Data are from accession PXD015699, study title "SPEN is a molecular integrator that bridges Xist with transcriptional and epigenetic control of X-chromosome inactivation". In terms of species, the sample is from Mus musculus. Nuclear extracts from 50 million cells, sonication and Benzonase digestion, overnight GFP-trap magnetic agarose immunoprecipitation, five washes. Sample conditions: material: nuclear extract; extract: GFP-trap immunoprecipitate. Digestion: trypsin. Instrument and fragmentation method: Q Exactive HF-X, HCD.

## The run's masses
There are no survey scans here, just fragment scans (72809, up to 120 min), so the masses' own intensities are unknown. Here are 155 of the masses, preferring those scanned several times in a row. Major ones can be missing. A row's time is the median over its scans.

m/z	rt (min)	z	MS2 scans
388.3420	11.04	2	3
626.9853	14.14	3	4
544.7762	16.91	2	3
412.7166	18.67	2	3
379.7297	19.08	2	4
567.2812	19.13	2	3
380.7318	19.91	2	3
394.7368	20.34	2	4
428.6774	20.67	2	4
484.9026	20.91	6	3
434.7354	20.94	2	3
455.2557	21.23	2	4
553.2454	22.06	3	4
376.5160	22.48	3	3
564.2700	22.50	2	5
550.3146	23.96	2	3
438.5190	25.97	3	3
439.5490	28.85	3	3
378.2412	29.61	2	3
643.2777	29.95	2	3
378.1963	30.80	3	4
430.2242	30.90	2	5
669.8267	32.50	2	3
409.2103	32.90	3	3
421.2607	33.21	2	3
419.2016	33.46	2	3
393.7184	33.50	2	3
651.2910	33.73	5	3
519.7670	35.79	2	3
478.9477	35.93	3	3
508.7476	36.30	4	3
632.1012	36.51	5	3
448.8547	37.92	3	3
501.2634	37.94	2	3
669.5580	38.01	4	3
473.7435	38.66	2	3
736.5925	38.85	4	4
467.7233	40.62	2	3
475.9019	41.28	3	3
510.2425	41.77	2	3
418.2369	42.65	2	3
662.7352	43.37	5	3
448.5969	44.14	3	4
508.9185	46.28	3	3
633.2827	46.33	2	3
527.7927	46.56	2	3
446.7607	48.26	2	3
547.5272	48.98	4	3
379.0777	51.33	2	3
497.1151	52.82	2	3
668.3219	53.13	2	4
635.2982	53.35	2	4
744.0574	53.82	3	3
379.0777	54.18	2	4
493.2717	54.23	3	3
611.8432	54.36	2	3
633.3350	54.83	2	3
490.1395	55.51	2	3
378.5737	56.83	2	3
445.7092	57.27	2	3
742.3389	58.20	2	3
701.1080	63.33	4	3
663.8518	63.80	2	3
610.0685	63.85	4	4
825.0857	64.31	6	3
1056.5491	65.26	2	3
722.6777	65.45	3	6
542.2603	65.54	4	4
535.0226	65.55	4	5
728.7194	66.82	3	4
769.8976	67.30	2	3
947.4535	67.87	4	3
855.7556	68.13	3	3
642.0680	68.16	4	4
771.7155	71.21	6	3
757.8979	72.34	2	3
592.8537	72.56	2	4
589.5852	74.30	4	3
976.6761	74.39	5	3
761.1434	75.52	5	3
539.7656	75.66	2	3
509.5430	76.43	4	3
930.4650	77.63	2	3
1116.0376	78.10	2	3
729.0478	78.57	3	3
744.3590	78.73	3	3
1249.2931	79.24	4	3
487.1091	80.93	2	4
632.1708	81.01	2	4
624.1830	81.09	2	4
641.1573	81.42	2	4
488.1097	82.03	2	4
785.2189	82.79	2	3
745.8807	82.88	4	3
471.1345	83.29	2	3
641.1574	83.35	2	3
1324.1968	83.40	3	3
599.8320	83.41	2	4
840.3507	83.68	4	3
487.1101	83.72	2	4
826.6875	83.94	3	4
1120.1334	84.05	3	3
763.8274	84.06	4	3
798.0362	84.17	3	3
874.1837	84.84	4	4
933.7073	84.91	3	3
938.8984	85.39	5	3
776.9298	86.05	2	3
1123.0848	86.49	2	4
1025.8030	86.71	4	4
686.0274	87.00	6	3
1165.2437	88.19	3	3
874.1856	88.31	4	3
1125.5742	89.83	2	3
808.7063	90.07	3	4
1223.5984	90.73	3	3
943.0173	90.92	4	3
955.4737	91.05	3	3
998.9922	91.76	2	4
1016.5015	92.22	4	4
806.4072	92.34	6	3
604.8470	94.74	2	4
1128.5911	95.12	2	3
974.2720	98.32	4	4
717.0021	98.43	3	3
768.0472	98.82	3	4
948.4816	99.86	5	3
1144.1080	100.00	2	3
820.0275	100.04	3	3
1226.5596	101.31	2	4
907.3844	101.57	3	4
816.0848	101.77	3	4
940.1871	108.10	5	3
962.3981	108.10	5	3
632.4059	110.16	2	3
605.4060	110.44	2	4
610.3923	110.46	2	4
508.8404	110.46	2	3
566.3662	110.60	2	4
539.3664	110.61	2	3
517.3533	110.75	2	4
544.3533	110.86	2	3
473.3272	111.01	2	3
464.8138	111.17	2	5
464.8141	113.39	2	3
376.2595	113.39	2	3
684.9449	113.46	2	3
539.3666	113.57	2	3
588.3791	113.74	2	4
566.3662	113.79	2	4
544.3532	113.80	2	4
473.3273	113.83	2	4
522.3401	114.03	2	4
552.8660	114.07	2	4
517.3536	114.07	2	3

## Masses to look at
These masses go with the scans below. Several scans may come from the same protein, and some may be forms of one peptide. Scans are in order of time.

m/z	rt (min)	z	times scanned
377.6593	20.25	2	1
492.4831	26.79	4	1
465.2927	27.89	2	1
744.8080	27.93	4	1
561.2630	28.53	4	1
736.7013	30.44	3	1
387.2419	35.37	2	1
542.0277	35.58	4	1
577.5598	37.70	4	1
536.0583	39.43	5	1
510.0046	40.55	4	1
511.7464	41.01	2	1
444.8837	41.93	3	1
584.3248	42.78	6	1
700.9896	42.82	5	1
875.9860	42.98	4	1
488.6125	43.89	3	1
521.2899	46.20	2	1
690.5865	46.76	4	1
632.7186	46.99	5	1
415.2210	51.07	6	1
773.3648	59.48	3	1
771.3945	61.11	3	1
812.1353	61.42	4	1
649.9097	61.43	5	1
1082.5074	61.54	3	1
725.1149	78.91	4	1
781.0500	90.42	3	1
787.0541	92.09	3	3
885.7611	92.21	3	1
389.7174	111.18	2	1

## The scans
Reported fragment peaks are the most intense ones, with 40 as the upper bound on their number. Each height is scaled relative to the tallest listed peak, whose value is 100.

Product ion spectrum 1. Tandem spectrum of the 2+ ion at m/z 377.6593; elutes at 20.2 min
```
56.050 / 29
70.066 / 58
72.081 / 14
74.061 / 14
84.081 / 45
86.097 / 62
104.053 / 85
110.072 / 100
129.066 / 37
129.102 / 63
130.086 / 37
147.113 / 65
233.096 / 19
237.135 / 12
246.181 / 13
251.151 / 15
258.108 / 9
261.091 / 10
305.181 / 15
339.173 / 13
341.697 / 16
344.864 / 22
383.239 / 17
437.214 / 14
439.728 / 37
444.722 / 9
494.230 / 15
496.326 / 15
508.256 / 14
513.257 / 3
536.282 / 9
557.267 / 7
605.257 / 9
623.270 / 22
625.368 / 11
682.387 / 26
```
Ranked matches:
* MESMVSA (0.90)
Source protein: Isoform 3 of Alpha-ketoglutarate-dependent dioxygenase FTO (Fto, Q8BGW1-3)
Ions assigned: 72.081 (immonium V); 104.053 (immonium M); 233.096 (a2); 261.091 (b2); 494.230 (y5); 605.257 (y6-H2O); 623.270 (y6)

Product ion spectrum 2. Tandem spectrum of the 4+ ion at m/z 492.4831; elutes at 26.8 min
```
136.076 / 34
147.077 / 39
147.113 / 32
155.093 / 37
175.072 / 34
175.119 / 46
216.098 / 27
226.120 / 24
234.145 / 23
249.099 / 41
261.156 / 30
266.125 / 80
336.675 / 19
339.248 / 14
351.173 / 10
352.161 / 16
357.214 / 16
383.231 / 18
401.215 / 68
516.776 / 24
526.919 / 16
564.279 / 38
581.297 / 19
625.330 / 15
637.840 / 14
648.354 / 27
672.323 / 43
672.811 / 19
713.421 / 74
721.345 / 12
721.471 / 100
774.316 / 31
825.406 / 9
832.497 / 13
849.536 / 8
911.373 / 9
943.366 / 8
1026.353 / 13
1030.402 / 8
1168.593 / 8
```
Ranked matches:
* SSDVHSSGSSDAHPLLENK (0.90)
Source protein: a variant or close relative of U2 snRNP-associated SURP motif-containing protein (U2surp, Q6NV83)
Ions assigned: 147.077 (a2); 147.113 (y1); 175.072 (b2); 261.156 (y2); 352.161 (internal DVH); 357.214 (y6 2+); 526.919 (y15 3+); 713.421 (y6); 721.345 (y14 2+)

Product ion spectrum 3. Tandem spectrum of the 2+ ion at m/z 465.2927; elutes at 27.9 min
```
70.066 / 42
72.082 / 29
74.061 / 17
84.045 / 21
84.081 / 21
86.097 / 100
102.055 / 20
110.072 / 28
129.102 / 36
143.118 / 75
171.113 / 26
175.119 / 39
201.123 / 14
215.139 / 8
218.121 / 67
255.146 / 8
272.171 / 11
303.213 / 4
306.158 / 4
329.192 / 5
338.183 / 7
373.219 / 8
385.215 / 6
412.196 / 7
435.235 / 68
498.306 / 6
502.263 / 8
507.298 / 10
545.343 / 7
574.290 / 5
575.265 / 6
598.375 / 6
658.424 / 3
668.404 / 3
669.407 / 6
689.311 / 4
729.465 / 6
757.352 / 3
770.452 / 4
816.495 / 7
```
Ranked matches:
* ISAIIEKR (0.99)
Source protein: Protein Red (Ik, Q9Z1M8)
Ions assigned: 84.045 (immonium E-H2O); 84.081 (immonium K-NH3); 86.097 (immonium L/I); 102.055 (immonium E); 175.119 (y1); 201.123 (b2); 303.213 (y2); 545.343 (y4); 658.424 (y5); 729.465 (y6); 816.495 (y7)

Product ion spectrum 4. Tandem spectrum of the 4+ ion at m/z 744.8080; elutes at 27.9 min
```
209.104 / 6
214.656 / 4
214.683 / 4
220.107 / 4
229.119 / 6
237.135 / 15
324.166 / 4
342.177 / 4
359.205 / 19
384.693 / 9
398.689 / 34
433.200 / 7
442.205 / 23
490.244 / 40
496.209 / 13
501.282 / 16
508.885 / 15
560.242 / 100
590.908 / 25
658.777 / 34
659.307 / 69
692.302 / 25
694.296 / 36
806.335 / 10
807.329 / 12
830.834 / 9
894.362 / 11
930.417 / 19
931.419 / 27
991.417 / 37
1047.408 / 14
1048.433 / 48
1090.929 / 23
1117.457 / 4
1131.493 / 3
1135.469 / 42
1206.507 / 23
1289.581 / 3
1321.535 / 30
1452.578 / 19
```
Ranked matches:
* NRSSDVHSSGSSDAHMDASGPSDSDMPSR (0.99)
Source protein: U2 snRNP-associated SURP motif-containing protein (U2surp, Q6NV83)
Ions assigned: 209.104 (internal AH); 237.135 (internal VH); 324.166 (internal VHS); 342.177 (y3-NH3); 359.205 (y3); 398.689 (b7 2+); 433.200 (b8-H2O 2+); 442.205 (b8 2+); 490.244 (y4); 496.209 (y9 2+); 508.885 (b15 3+); 560.242 (b5); 590.908 (b17 3+); 658.777 (b13 2+); 659.307 (b6); 692.302 (y6); 694.296 (b14 2+); 806.335 (y24 3+); 807.329 (y7); 830.834 (y16 2+); 894.362 (y8); 991.417 (y9); 1047.408 (y21 2+); 1048.433 (y10); 1090.929 (y22 2+); 1117.457 (y11-H2O); 1135.469 (y11); 1206.507 (y12); 1321.535 (y13); 1452.578 (y14)

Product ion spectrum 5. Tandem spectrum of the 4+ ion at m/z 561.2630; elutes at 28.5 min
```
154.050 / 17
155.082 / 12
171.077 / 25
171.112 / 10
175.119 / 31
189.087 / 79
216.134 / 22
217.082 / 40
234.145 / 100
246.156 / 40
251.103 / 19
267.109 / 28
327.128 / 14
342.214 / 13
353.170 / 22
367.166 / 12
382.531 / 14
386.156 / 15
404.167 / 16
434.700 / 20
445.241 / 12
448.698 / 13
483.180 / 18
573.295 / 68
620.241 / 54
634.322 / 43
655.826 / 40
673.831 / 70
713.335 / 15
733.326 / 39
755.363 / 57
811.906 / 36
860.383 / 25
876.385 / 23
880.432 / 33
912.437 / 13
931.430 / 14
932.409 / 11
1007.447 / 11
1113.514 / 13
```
Ranked matches:
* SEEHHLYSNPVREEATESK (0.90)
Source protein: U2 snRNP-associated SURP motif-containing protein (U2surp, Q6NV83)
Ions assigned: 189.087 (a2); 216.134 (y2-H2O); 217.082 (b2); 234.145 (y2); 251.103 (internal YS); 267.109 (internal EH); 367.166 (b6 2+); 382.531 (y10 3+); 386.156 (internal EHH-H2O); 404.167 (internal EHH); 448.698 (b7 2+); 483.180 (b4); 573.295 (y10 2+); 620.241 (b5); 673.831 (y12 2+); 733.326 (b6); 755.363 (y13 2+); 811.906 (y14 2+); 880.432 (y15 2+)

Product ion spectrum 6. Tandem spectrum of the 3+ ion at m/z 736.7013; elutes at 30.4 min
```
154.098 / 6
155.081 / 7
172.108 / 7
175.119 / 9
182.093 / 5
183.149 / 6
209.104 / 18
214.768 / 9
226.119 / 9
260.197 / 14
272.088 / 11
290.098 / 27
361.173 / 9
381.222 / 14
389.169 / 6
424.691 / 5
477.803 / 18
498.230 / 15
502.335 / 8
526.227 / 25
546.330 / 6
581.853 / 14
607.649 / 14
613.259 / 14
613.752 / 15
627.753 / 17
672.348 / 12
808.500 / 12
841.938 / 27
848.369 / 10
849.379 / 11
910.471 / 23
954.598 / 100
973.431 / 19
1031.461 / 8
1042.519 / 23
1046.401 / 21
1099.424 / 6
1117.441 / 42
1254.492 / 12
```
Compared with scan 2, this peptide measures about 241.18 Da heavier. Shifted by that mass, divided by the ion's charge: scan 2's y2 to 502.335 (y4 here), y6 to 954.598 (y8 here), y6 2+ to 477.803 (y8 2+ here), y14 2+ to 841.938 (y16 2+ here).
Ranked matches:
* SSDVHSSGSSDAHPLLENKLK (0.90)
Source protein: a variant or close relative of U2 snRNP-associated SURP motif-containing protein (U2surp, Q6NV83)
Ions assigned: 209.104 (internal AH); 260.197 (y2); 272.088 (b3-H2O); 290.098 (b3); 361.173 (a4); 389.169 (b4); 477.803 (y8 2+); 498.230 (a5); 502.335 (y4); 526.227 (b5); 546.330 (y9 2+); 581.853 (y10 2+); 613.259 (b6); 627.753 (b13 2+); 841.938 (y16 2+); 910.471 (y17 2+); 954.598 (y8); 1046.401 (b11); 1099.424 (b12-H2O); 1117.441 (b12); 1254.492 (b13)

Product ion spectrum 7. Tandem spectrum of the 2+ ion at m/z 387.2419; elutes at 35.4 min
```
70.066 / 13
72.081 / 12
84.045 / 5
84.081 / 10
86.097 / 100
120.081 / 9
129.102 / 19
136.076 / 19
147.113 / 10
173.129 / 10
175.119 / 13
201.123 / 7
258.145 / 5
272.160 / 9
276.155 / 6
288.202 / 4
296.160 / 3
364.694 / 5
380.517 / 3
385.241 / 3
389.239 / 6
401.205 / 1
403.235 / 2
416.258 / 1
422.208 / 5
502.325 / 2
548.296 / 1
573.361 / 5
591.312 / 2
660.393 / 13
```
Compared with scan 3, this peptide measures about 156.10 Da lighter. The peaks in common include that scan's b2. Shifted by that mass: that scan's y2 to 147.113 (y1 here), y4 to 389.239 (y3 here), y5 to 502.325 (y4 here), y6 to 573.361 (y5 here), y7 to 660.393 (y6 here).
Ranked matches:
* ISAIIEK (0.99)
Source protein: Protein Red (Ik, Q9Z1M8)
Ions assigned: 84.045 (immonium E-H2O); 84.081 (immonium K-NH3); 86.097 (immonium L/I); 129.102 (y1-H2O); 147.113 (y1); 173.129 (a2); 201.123 (b2); 258.145 (y2-H2O); 272.160 (b3); 276.155 (y2); 385.241 (b4); 389.239 (y3); 502.325 (y4); 573.361 (y5); 660.393 (y6)

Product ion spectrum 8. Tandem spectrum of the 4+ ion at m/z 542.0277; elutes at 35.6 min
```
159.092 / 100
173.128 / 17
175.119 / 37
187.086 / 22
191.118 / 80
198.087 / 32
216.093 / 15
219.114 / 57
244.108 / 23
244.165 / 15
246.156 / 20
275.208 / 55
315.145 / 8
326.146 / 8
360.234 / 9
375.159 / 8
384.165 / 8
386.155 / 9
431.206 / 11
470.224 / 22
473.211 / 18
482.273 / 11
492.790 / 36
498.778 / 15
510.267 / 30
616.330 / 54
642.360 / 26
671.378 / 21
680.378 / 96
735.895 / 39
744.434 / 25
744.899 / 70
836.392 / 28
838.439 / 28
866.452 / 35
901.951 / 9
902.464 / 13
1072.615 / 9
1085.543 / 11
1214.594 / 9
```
Ranked matches:
* FAGSAGWEGTESLKKPEDKK (0.90)
Source protein: Protein Red (Ik, Q9Z1M8)
Ions assigned: 159.092 (immonium W); 191.118 (a2); 219.114 (b2); 244.108 (internal GW); 275.208 (y2); 315.145 (internal AGW); 470.224 (internal KPED); 473.211 (b6-H2O); 616.330 (y5); 671.378 (y12-H2O 2+); 680.378 (y12 2+); 735.895 (y13-H2O 2+); 744.434 (y6); 744.899 (y13 2+); 866.452 (y15 2+)

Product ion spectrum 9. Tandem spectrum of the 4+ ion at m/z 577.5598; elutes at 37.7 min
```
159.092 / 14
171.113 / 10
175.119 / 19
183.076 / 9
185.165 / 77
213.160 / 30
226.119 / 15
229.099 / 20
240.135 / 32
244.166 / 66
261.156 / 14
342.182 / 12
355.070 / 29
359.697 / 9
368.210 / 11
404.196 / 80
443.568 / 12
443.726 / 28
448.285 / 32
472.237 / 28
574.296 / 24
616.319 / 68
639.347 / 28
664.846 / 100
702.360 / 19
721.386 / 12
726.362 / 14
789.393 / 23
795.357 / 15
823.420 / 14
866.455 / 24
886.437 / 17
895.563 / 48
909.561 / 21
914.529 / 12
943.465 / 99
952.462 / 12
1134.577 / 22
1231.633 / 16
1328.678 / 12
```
Ranked matches:
* LKNPNAPMLPPPKNKEDFEK (0.90)
Source protein: U2 snRNP-associated SURP motif-containing protein (U2surp, Q6NV83)
Ions assigned: 342.182 (internal PML); 359.697 (b7-NH3 2+); 368.210 (b7 2+); 443.568 (y11 3+); 616.319 (y10 2+); 664.846 (y11 2+); 721.386 (y12 2+); 866.455 (b8); 1134.577 (y9); 1231.633 (y10); 1328.678 (y11)

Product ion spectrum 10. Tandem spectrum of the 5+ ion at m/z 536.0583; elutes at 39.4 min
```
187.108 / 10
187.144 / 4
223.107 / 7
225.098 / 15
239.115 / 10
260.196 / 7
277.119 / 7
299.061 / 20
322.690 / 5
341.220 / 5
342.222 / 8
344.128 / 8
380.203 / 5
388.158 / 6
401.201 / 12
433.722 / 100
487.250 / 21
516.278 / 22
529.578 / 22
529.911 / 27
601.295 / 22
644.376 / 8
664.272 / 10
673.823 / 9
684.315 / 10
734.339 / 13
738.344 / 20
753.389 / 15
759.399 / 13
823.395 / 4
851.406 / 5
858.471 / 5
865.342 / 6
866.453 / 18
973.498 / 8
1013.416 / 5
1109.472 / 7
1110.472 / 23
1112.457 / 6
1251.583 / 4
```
Ranked matches:
* HSYFEKPKVDDEPMDVDKGPGSAK (0.90)
Source protein: Protein Red (Ik, Q9Z1M8)
Ions assigned: 225.098 (b2); 322.690 (y7 2+); 344.128 (internal PMD); 380.203 (y8 2+); 388.158 (b3); 401.201 (y12 3+); 487.250 (y10 2+); 516.278 (y6); 601.295 (y12 2+); 644.376 (y7); 664.272 (b5); 673.823 (b11 2+); 684.315 (internal PKVDDE); 738.344 (b12 2+); 759.399 (y8); 858.471 (y9); 973.498 (y10)

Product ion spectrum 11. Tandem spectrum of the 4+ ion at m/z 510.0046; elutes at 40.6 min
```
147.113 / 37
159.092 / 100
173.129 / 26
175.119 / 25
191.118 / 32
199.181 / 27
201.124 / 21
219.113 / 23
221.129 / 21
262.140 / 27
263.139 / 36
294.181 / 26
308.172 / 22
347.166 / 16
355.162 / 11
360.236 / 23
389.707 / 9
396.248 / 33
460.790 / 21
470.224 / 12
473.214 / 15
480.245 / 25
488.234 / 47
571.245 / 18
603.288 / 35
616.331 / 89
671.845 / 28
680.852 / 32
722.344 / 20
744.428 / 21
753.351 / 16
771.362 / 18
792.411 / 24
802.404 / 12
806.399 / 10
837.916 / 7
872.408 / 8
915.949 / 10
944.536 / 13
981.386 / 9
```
Relative to scan 8, this peptide measures about 128.09 Da lighter. Shared peaks include scan 8's b2. Shifted by that mass, divided by the ion's charge: that scan's y2 to 147.113 (y1 here), y5 to 488.234 (y4 here), y6 to 616.331 (y5 here), y13 2+ to 680.852 (y12 2+ here), y15 2+ to 802.404 (y14 2+ here).
Ranked matches:
* FAGSAGWEGTESLKKPEDK (0.99)
Source protein: Protein Red (Ik, Q9Z1M8)
Ions assigned: 147.113 (y1); 159.092 (immonium W); 173.129 (internal SL-CO); 191.118 (a2); 201.124 (internal SL); 219.113 (b2); 262.140 (y2); 470.224 (y4-H2O); 473.214 (b6-H2O); 488.234 (y4); 616.331 (y5); 671.845 (y12-H2O 2+); 680.852 (y12 2+); 744.428 (y6); 802.404 (y14 2+); 837.916 (y15 2+); 944.536 (y8)

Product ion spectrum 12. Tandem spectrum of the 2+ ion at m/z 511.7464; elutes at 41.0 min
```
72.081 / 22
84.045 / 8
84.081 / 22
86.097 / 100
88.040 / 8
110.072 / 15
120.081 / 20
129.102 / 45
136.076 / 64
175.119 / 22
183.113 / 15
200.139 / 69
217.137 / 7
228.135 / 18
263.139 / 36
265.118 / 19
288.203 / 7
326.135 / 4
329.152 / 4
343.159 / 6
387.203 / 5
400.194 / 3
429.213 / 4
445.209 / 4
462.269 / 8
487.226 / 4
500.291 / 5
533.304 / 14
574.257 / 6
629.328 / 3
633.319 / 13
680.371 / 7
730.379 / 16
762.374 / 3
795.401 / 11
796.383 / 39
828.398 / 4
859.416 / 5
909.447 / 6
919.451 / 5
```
Ranked matches:
* YETELAMR[Label:13C(6)15N(4)] (0.85)
* anything else (0.15)
Ions assigned: 84.045 (immonium E-H2O); 86.097 (immonium L/I); 136.076 (immonium Y); 265.118 (a2); 387.203 (y3); 445.209 (internal ELAM); 500.291 (y4); 629.328 (y5); 730.379 (y6); 859.416 (y7)

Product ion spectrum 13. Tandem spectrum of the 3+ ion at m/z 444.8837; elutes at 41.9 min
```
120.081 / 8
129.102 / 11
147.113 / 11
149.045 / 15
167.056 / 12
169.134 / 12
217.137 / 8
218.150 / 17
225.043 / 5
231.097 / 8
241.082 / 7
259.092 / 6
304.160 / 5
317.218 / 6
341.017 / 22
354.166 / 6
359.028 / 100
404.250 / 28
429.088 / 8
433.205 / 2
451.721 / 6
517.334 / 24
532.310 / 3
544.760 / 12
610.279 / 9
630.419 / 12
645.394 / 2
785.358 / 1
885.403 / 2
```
Ranked matches:
* IMWPRTDEER (0.90)
Source protein: U2 snRNP-associated SURP motif-containing protein (U2surp, Q6NV83)
Ions assigned: 217.137 (a2); 304.160 (y2); 433.205 (y3); 451.721 (y7 2+); 544.760 (y8 2+); 610.279 (y9 2+); 885.403 (y7-NH3)
Probable second peptide in the scan: EEILSVAK (2+), giving 147.113 (y1); 218.150 (y2); 259.092 (b2); 317.218 (y3); 404.250 (y4); 517.334 (y5); 630.419 (y6)

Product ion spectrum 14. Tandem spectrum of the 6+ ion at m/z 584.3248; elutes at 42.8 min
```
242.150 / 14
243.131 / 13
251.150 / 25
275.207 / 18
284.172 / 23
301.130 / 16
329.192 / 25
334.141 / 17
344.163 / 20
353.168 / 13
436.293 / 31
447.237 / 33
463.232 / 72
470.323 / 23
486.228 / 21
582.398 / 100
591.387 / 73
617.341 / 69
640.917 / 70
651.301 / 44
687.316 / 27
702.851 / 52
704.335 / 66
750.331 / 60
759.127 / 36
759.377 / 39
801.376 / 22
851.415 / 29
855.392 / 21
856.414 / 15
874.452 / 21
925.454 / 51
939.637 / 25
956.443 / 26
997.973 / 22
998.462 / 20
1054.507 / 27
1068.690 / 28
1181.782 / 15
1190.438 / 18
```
Ranked matches:
* FADQKNPPNQSSNERPPSLLVIETKKPPLKK (0.90)
Source protein: U2 snRNP-associated SURP motif-containing protein (U2surp, Q6NV83)
Ions assigned: 275.207 (y2); 334.141 (b3); 344.163 (b6-NH3 2+); 436.293 (internal KPPL); 470.323 (y8 2+); 486.228 (internal DQKN); 582.398 (y5); 591.387 (y10 2+); 640.917 (y11 2+); 687.316 (b6-NH3); 704.335 (b6); 801.376 (b7); 939.637 (y8); 997.973 (b18 2+); 1054.507 (b19 2+); 1068.690 (y9); 1181.782 (y10)

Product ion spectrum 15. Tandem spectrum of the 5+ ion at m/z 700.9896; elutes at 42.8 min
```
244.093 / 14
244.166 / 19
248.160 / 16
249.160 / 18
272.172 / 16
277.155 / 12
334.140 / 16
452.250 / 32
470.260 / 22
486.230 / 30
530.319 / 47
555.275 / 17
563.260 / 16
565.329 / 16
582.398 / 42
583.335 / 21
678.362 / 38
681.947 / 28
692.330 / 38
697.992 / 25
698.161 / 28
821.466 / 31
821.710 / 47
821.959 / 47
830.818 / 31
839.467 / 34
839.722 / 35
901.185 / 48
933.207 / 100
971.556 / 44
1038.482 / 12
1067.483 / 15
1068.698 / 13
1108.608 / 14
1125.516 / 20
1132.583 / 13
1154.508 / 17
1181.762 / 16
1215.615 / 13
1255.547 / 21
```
The same neutral mass as scan 14, at another charge and at about the same time. Shared peaks include that scan's b3, y5 and y10.
Ranked matches:
* FADQKNPPNQSSNERPPSLLVIETKKPPLKK (0.60)
* anything else (0.40)
Source protein: U2 snRNP-associated SURP motif-containing protein (U2surp, Q6NV83), if the peptide is right
Ions assigned: 334.140 (b3); 582.398 (y5); 933.207 (y25 3+); 1181.762 (y10)

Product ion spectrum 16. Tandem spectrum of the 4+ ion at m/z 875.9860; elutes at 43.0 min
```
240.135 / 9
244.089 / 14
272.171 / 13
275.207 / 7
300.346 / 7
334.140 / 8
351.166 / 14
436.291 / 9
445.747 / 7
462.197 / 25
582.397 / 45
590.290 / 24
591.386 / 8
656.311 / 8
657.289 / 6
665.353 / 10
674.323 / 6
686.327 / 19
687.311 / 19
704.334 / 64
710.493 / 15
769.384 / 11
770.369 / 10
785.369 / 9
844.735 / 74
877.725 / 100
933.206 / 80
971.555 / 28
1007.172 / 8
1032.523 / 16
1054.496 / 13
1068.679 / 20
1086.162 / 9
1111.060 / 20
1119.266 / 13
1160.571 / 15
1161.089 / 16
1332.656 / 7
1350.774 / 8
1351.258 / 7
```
Same neutral mass as scan 14, at another charge and at about the same time. Recurring here: scan 14's b3, b6, b19 2+, y2, y5, y9 and y10 2+.
Ranked matches:
* FADQKNPPNQSSNERPPSLLVIETKKPPLKK (0.90)
Source protein: U2 snRNP-associated SURP motif-containing protein (U2surp, Q6NV83)
Ions assigned: 275.207 (y2); 334.140 (b3); 436.291 (internal KPPL); 462.197 (b4); 582.397 (y5); 590.290 (b5); 591.386 (y10 2+); 686.327 (b6-H2O); 687.311 (b6-NH3); 704.334 (b6); 710.493 (y6); 933.206 (y25 3+); 1054.496 (b19 2+); 1068.679 (y9); 1111.060 (b20 2+); 1160.571 (b21 2+); 1350.774 (y24 2+)

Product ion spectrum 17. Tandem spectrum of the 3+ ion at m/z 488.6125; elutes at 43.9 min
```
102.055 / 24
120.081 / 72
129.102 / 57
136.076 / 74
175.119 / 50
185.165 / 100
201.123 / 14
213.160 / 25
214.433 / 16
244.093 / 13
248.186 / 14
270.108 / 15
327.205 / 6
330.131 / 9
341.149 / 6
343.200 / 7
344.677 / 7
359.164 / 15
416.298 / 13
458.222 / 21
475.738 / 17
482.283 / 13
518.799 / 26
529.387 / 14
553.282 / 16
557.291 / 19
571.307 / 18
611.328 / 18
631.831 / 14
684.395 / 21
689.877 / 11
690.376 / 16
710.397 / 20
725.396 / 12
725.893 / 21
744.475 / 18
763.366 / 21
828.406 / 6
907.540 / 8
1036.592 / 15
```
Ranked matches:
* KDVDVYSQILRK (0.99)
Source protein: Nuclear pore complex protein Nup85 (Nup85, Q8R480)
Ions assigned: 129.102 (y1-H2O); 136.076 (immonium Y); 343.200 (b3); 416.298 (y3); 458.222 (b4); 529.387 (y4); 557.291 (b5); 744.475 (y6); 907.540 (y7)

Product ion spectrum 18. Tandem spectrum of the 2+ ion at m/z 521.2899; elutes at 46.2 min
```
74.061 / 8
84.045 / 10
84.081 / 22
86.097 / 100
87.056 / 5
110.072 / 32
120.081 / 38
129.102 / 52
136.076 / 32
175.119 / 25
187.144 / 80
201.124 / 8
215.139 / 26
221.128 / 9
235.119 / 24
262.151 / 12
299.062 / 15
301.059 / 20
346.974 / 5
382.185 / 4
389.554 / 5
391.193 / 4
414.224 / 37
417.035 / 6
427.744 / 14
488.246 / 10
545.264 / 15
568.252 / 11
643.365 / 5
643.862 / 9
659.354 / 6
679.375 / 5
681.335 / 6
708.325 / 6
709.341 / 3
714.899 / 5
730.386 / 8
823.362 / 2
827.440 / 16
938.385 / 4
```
Ranked matches:
* TLPNKPSER (0.65)
* TLPADFHIK (0.10)
* anything else (0.25)
The fragments do not clearly separate these candidates.
Source protein: SPATA31 subfamily H member 1 (Spata31h1, A0A1W2P6U8), if the peptide is right
Ions assigned (best match): 74.061 (a1); 84.045 (immonium E-H2O); 84.081 (immonium K-NH3); 86.097 (immonium L/I); 87.056 (immonium N); 175.119 (y1); 187.144 (a2); 215.139 (b2); 391.193 (y3); 414.224 (y7 2+); 488.246 (y4); 730.386 (y6); 827.440 (y7)

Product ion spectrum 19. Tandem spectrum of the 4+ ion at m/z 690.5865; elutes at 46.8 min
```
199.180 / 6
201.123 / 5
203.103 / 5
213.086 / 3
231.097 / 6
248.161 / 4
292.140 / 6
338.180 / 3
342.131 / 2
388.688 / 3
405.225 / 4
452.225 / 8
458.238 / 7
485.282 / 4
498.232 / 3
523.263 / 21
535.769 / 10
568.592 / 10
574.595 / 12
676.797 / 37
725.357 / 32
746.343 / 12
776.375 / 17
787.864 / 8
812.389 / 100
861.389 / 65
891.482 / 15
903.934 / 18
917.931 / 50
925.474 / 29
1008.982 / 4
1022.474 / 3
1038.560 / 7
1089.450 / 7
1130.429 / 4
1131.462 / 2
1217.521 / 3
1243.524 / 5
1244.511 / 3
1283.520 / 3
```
Ranked matches:
* ERRDGVNKDYEETELISTTANYR (0.90)
Source protein: Protein Red (Ik, Q9Z1M8)
Ions assigned: 201.123 (internal IS); 203.103 (internal TT); 213.086 (internal ET-H2O); 231.097 (internal ET); 338.180 (y2); 452.225 (y3); 523.263 (y4); 535.769 (b9 2+); 574.595 (b14 3+); 725.357 (y6); 746.343 (b12 2+); 787.864 (b13-H2O 2+); 812.389 (y7); 861.389 (b14 2+); 917.931 (b15 2+); 925.474 (y8); 1008.982 (b17-H2O 2+); 1038.560 (y9)

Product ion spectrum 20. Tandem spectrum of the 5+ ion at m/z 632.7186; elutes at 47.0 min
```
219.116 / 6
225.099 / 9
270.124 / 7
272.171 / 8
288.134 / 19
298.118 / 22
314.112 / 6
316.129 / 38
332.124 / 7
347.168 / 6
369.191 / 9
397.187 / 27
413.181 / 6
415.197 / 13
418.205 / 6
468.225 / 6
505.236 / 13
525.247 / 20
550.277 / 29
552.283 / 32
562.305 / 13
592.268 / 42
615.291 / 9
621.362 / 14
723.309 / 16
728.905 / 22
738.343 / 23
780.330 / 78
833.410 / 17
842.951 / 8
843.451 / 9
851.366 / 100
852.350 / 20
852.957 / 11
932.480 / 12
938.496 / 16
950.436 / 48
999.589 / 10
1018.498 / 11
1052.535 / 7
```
Relative to scan 10, this peptide measures about 483.30 Da heavier. Shared peaks include that scan's b2 and b12 2+. Shifted by that mass, divided by the ion's charge: scan 10's y6 to 999.589 (y10 here), y10 2+ to 728.905 (y14 2+ here), y12 2+ to 842.951 (y16 2+ here), y12 3+ to 562.305 (y16 3+ here).
Ranked matches:
* HSYFEKPKVDDEPMDVDKGPGSAKELIK (0.60)
* anything else (0.40)
Source protein: Protein Red (Ik, Q9Z1M8), if the peptide is right
Ions assigned: 225.099 (b2); 562.305 (y16 3+); 728.905 (y14 2+); 738.343 (b12 2+); 842.951 (y16 2+); 843.451 (y16 2+ iso1); 950.436 (b16-H2O 2+); 999.589 (y10)

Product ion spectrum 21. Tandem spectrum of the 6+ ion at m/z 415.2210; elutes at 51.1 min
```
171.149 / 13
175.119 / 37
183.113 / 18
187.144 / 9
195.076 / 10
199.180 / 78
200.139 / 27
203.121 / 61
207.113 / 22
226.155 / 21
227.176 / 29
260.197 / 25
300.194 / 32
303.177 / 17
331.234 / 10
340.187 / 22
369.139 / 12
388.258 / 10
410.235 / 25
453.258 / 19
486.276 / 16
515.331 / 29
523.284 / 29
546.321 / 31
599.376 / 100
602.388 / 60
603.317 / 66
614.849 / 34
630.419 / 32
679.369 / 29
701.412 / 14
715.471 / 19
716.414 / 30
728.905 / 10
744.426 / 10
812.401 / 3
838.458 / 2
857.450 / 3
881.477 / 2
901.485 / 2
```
Ranked matches:
* KPGQSFQEQVEHYRDKLLQR (0.90)
Source protein: U2 snRNP-associated SURP motif-containing protein (U2surp, Q6NV83)
Ions assigned: 175.119 (y1); 226.155 (b2); 303.177 (y2); 410.235 (y9 3+); 486.276 (y11 3+); 546.321 (y8 2+); 614.849 (y9 2+); 679.369 (y10 2+); 728.905 (y11 2+); 857.450 (y13 2+)

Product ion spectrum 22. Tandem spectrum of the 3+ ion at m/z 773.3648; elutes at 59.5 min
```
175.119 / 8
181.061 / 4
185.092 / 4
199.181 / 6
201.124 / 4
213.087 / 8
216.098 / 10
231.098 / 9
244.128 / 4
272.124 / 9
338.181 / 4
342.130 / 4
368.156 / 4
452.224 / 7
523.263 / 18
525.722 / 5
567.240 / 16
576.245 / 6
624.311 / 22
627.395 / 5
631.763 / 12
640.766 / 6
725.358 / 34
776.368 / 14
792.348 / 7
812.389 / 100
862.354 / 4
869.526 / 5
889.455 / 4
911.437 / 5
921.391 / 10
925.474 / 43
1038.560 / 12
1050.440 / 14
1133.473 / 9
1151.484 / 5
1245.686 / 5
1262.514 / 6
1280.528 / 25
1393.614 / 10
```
Compared with scan 19, this peptide measures about 441.24 Da lighter. Recurring here: scan 19's y2, y3, y4, y6, y7, y8 and y9. Shifted by that mass, divided by the ion's charge: that scan's b12 2+ to 525.722 (b9 2+ here), b14 2+ to 640.766 (b11 2+ here).
Ranked matches:
* DGVNKDYEETELISTTANYR (0.99)
Source protein: Protein Red (Ik, Q9Z1M8)
Ions assigned: 175.119 (y1); 201.124 (internal IS); 213.087 (internal ET-H2O); 231.098 (internal ET); 244.128 (a3); 272.124 (b3); 338.181 (y2); 368.156 (b4-H2O); 452.224 (y3); 523.263 (y4); 525.722 (b9 2+); 567.240 (b10-H2O 2+); 576.245 (b10 2+); 624.311 (y5); 631.763 (b11-H2O 2+); 640.766 (b11 2+); 725.358 (y6); 792.348 (b7); 812.389 (y7); 921.391 (b8); 925.474 (y8); 1038.560 (y9); 1050.440 (b9); 1133.473 (b10-H2O); 1151.484 (b10); 1262.514 (b11-H2O); 1280.528 (b11); 1393.614 (b12)

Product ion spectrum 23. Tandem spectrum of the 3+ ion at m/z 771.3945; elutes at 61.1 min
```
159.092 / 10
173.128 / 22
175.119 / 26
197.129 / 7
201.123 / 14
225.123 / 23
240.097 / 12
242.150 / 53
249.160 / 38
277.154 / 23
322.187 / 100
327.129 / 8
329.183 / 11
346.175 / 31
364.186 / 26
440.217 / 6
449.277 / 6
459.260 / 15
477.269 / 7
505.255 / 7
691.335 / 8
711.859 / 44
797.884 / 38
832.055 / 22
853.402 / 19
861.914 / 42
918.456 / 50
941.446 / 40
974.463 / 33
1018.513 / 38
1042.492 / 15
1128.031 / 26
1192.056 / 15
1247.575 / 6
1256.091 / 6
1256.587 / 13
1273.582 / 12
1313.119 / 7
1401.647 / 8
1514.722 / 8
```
Ranked matches:
* LYSILQGDSPTKWRTEDFR (0.99)
Source protein: U2 snRNP-associated SURP motif-containing protein (U2surp, Q6NV83)
Ions assigned: 159.092 (immonium W); 173.128 (internal SI-CO); 175.119 (y1); 201.123 (internal SI); 242.150 (internal LQ); 249.160 (a2); 277.154 (b2); 322.187 (y2); 346.175 (b3-H2O); 364.186 (b3); 449.277 (a4); 459.260 (b4-H2O); 477.269 (b4); 711.859 (y11 2+); 797.884 (y13 2+); 853.402 (y14-NH3 2+); 861.914 (y14 2+); 918.456 (y15 2+); 1018.513 (y17 2+)

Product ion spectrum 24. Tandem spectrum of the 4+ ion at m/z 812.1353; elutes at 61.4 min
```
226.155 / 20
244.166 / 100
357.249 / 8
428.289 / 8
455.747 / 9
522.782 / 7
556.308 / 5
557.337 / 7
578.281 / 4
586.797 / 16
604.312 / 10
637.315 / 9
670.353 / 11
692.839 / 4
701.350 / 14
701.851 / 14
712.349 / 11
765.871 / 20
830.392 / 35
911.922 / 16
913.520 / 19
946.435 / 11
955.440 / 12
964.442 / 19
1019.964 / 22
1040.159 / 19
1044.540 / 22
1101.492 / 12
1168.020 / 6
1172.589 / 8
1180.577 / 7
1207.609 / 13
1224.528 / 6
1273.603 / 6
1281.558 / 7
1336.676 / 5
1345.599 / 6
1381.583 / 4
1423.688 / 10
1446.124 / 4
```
Ranked matches:
* KGPLGRWDFDTQEEYSEYMNNKEALPK (0.99)
Source protein: Protein Red (Ik, Q9Z1M8)
Ions assigned: 226.155 (y2-H2O); 244.166 (y2); 357.249 (y3); 428.289 (y4); 455.747 (b8 2+); 522.782 (y9 2+); 557.337 (y5); 578.281 (b10-NH3 2+); 586.797 (b10 2+); 604.312 (y10 2+); 637.315 (b11 2+); 692.839 (b12-NH3 2+); 701.350 (b12 2+); 701.851 (b12 2+ iso1); 712.349 (y12 2+); 765.871 (b13 2+); 830.392 (b14 2+); 911.922 (b15 2+); 913.520 (y8); 946.435 (b16-H2O 2+); 955.440 (b16 2+); 1019.964 (b17 2+); 1044.540 (y9); 1101.492 (b18 2+); 1172.589 (b10); 1207.609 (y10); 1423.688 (y12)

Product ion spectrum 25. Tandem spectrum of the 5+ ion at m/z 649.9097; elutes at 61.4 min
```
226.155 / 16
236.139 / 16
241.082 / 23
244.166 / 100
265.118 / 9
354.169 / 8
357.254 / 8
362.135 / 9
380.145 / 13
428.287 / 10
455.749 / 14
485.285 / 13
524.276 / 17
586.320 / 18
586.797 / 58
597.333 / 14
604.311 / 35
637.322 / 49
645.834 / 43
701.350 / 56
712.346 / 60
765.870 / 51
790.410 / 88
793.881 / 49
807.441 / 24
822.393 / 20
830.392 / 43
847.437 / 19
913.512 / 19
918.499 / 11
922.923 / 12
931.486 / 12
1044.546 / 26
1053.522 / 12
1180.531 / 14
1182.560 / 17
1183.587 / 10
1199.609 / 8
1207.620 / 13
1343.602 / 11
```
Same neutral mass as scan 24, at another charge and at about the same time. The peaks in common include that scan's y2, y3, y4, y8, y9, y10, y10 2+ and y12 2+.
Ranked matches:
* KGPLGRWDFDTQEEYSEYMNNKEALPK (0.99)
Source protein: Protein Red (Ik, Q9Z1M8)
Ions assigned: 226.155 (y2-H2O); 244.166 (y2); 357.254 (y3); 362.135 (internal EYS-H2O); 380.145 (internal EYS); 428.287 (y4); 455.749 (b8 2+); 586.797 (b10 2+); 604.311 (y10 2+); 637.322 (b11 2+); 701.350 (b12 2+); 712.346 (y12 2+); 765.870 (b13 2+); 793.881 (y13 2+); 830.392 (b14 2+); 913.512 (y8); 922.923 (y15 2+); 1044.546 (y9); 1207.620 (y10)

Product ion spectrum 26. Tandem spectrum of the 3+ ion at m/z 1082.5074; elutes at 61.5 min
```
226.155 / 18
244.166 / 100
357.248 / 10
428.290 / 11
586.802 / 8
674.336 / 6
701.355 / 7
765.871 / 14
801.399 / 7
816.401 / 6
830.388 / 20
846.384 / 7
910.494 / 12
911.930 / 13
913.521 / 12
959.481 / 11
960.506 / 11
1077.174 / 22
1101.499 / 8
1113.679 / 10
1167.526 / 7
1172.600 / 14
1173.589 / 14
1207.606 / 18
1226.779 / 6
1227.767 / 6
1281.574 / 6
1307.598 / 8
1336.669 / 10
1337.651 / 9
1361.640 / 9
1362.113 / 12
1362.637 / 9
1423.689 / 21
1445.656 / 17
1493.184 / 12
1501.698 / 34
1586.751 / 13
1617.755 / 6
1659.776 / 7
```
Same neutral mass as scan 24, at another charge and at about the same time. The peaks in common include scan 24's b15 2+, b18 2+, y2, y3, y4, y8, y10 and y12.
Ranked matches:
* KGPLGRWDFDTQEEYSEYMNNKEALPK (0.99)
Source protein: Protein Red (Ik, Q9Z1M8)
Ions assigned: 226.155 (y2-H2O); 244.166 (y2); 357.248 (y3); 428.290 (y4); 586.802 (b10 2+); 701.355 (b12 2+); 765.871 (b13 2+); 830.388 (b14 2+); 910.494 (b8); 911.930 (b15 2+); 913.521 (y8); 1101.499 (b18 2+); 1172.600 (b10); 1207.606 (y10); 1336.669 (y11); 1423.689 (y12); 1493.184 (b25-NH3 2+); 1501.698 (b25 2+); 1586.751 (y13); 1659.776 (b14)

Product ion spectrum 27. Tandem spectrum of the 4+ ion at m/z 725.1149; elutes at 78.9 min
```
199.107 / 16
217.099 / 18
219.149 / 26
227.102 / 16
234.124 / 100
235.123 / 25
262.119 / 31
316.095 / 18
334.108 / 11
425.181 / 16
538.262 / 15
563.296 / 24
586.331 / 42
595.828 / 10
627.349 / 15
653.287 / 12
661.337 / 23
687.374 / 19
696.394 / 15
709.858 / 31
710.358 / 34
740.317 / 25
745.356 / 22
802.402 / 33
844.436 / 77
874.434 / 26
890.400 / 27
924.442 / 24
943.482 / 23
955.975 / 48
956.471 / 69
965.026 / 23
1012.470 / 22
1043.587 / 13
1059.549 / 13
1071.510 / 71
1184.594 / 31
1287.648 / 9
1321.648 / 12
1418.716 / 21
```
Ranked matches:
* DSMVIDHTLPTPEAAEFLKDSGGLTPR (0.90)
Source protein: Lysine-specific demethylase 4A (Kdm4a, Q8BW72)
Ions assigned: 316.095 (b3-H2O); 334.108 (b3); 563.296 (y16 3+); 595.828 (y11 2+); 687.374 (y7); 745.356 (b14-H2O 2+); 802.402 (y8); 844.436 (y16 2+); 943.482 (y18 2+); 1012.470 (b9); 1043.587 (y10)

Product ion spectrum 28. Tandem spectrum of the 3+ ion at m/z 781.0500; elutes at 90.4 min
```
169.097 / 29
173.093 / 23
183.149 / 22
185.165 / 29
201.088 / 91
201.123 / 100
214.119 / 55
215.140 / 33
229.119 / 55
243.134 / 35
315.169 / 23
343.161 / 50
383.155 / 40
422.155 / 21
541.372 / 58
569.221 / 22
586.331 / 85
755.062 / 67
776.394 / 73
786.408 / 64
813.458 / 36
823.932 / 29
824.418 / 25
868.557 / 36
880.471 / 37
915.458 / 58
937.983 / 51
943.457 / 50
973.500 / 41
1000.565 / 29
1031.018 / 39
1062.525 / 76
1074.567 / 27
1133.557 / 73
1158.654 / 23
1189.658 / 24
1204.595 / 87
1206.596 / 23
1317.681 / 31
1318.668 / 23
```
Ranked matches:
* AAAEIYEEFLAAFEGSD[Dehydrated]GNKVK (0.25)
* AAAEIYEEFLAAFEGS[Dehydrated]DGNKVK (0.10)
* anything else (0.65)
Too few site-determining ions to place the modification firmly.
Source protein: U2 snRNP-associated SURP motif-containing protein (U2surp, Q6NV83), if the peptide is right
Ions assigned (best match): 214.119 (b3); 315.169 (a4); 343.161 (b4); 422.155 (internal YEE); 569.221 (internal YEEF); 786.408 (y8); 915.458 (y9); 943.457 (y17 2+); 1062.525 (y10); 1133.557 (y11); 1204.595 (y12); 1317.681 (y13)

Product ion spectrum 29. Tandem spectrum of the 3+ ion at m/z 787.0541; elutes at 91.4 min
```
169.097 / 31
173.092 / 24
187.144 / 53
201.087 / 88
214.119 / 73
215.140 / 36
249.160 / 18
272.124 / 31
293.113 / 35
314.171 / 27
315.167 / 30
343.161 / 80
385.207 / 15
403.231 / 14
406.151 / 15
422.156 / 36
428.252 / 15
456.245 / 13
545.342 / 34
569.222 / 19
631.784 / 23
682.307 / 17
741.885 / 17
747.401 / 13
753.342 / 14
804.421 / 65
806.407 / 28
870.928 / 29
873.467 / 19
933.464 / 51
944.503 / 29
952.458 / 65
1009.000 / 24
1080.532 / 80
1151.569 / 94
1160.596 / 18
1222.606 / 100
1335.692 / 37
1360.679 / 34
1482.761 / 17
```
Ranked matches:
* AAAEIYEEFLAAFEGSDGNKVK (0.99)
Source protein: U2 snRNP-associated SURP motif-containing protein (U2surp, Q6NV83)
Ions assigned: 173.092 (internal AE-CO); 201.087 (internal AE); 214.119 (b3); 272.124 (internal AAE); 293.113 (internal YE); 314.171 (internal AEI); 315.167 (a4); 343.161 (b4); 385.207 (internal AAEI); 403.231 (internal FLAA); 422.156 (internal YEE); 428.252 (a5); 456.245 (b5); 545.342 (y5); 569.222 (internal YEEF); 741.885 (y14 2+); 747.401 (y7); 804.421 (y8); 806.407 (y15 2+); 870.928 (y16 2+); 933.464 (y9); 952.458 (y17 2+); 1009.000 (y18 2+); 1080.532 (y10); 1151.569 (y11); 1222.606 (y12); 1335.692 (y13); 1482.761 (y14)

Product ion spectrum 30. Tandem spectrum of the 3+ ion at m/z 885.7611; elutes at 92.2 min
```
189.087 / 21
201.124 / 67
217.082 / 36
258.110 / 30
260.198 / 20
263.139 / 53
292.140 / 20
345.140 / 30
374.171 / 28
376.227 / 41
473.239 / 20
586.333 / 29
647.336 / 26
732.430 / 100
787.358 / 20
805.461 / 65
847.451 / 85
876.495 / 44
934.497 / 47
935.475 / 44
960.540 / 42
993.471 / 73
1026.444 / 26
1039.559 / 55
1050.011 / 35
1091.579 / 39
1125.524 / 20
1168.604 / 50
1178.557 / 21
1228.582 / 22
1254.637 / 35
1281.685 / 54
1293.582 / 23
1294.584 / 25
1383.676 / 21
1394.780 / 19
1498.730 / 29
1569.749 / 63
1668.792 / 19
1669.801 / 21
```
Ranked matches:
* SISEQELAEVADEYMLSLEENKK (0.90)
Source protein: Lysine-specific demethylase 4A (Kdm4a, Q8BW72)
Ions assigned: 201.124 (b2); 345.140 (internal SEQ); 647.336 (y5); 847.451 (y7); 960.540 (y8); 1091.579 (y9); 1254.637 (y10); 1383.676 (y11); 1498.730 (y12); 1569.749 (y13); 1668.792 (y14); 1669.801 (y14 iso1)

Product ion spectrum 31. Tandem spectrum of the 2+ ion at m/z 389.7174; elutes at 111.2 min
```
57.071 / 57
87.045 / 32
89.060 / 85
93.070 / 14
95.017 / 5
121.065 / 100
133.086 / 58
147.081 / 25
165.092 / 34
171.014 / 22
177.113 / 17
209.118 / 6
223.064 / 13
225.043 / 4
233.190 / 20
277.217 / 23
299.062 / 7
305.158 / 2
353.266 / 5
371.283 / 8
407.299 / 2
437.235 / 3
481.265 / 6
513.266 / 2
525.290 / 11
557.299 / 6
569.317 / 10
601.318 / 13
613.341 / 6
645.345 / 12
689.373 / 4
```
Ranked matches: no peptide assigned

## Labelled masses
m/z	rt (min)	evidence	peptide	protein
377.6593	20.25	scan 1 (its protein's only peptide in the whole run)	MESMVSA	Fto (rests on one peptide)
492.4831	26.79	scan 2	SSDVHSSGSSDAHPLLENK	a variant or close relative of U2surp
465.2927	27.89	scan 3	ISAIIEKR	Ik
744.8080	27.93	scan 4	NRSSDVHSSGSSDAHMDASGPSDSDMPSR	U2surp
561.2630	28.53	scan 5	SEEHHLYSNPVREEATESK	U2surp
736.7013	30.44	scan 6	SSDVHSSGSSDAHPLLENKLK	a variant or close relative of U2surp
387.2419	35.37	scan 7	ISAIIEK	Ik
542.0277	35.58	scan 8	FAGSAGWEGTESLKKPEDKK	Ik
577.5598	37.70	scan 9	LKNPNAPMLPPPKNKEDFEK	U2surp
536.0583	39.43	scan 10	HSYFEKPKVDDEPMDVDKGPGSAK	Ik
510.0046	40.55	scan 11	FAGSAGWEGTESLKKPEDK	Ik
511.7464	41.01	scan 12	YETELAMR[Label:13C(6)15N(4)]	-
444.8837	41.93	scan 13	IMWPRTDEER	U2surp
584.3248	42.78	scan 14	FADQKNPPNQSSNERPPSLLVIETKKPPLKK	U2surp
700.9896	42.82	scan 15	FADQKNPPNQSSNERPPSLLVIETKKPPLKK (uncertain)	U2surp, if the peptide is right
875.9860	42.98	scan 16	FADQKNPPNQSSNERPPSLLVIETKKPPLKK	U2surp
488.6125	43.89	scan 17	KDVDVYSQILRK	Nup85
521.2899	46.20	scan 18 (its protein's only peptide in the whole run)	TLPNKPSER (uncertain)	Spata31h1, if the peptide is right (rests on one peptide)
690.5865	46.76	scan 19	ERRDGVNKDYEETELISTTANYR	Ik
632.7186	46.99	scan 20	HSYFEKPKVDDEPMDVDKGPGSAKELIK (uncertain)	Ik, if the peptide is right
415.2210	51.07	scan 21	KPGQSFQEQVEHYRDKLLQR	U2surp
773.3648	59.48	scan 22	DGVNKDYEETELISTTANYR	Ik
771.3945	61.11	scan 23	LYSILQGDSPTKWRTEDFR	U2surp
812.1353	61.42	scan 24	KGPLGRWDFDTQEEYSEYMNNKEALPK	Ik
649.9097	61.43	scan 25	KGPLGRWDFDTQEEYSEYMNNKEALPK	Ik
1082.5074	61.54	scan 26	KGPLGRWDFDTQEEYSEYMNNKEALPK	Ik
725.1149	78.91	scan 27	DSMVIDHTLPTPEAAEFLKDSGGLTPR	Kdm4a
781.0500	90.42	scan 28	AAAEIYEEFLAAFEGSD[Dehydrated]GNKVK (only a guess)	U2surp, if the peptide is right
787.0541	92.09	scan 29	AAAEIYEEFLAAFEGSDGNKVK	U2surp
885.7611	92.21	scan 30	SISEQELAEVADEYMLSLEENKK	Kdm4a
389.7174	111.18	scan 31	not assigned	-

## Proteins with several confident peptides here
- Scans 2, 4, 5, 6, 9, 13, 14, 16, 21, 23 and 29: 10 peptides of U2 snRNP-associated SURP motif-containing protein (U2surp, Q6NV83) or of its close relatives. Scans 15 and 28 may belong here too.
- Scans 3, 7, 8, 10, 11, 19, 22, 24, 25 and 26: 8 peptides of Protein Red (Ik, Q9Z1M8). These scans cover residues 105-127, 381-404, 414-433, 475-501 and 535-542 of its 557 residues. Scan 20 may belong here too.
- Scans 27 and 30: 2 peptides of Lysine-specific demethylase 4A (Kdm4a, Q8BW72). These scans cover residues 337-363 and 570-592 of its 1064 residues.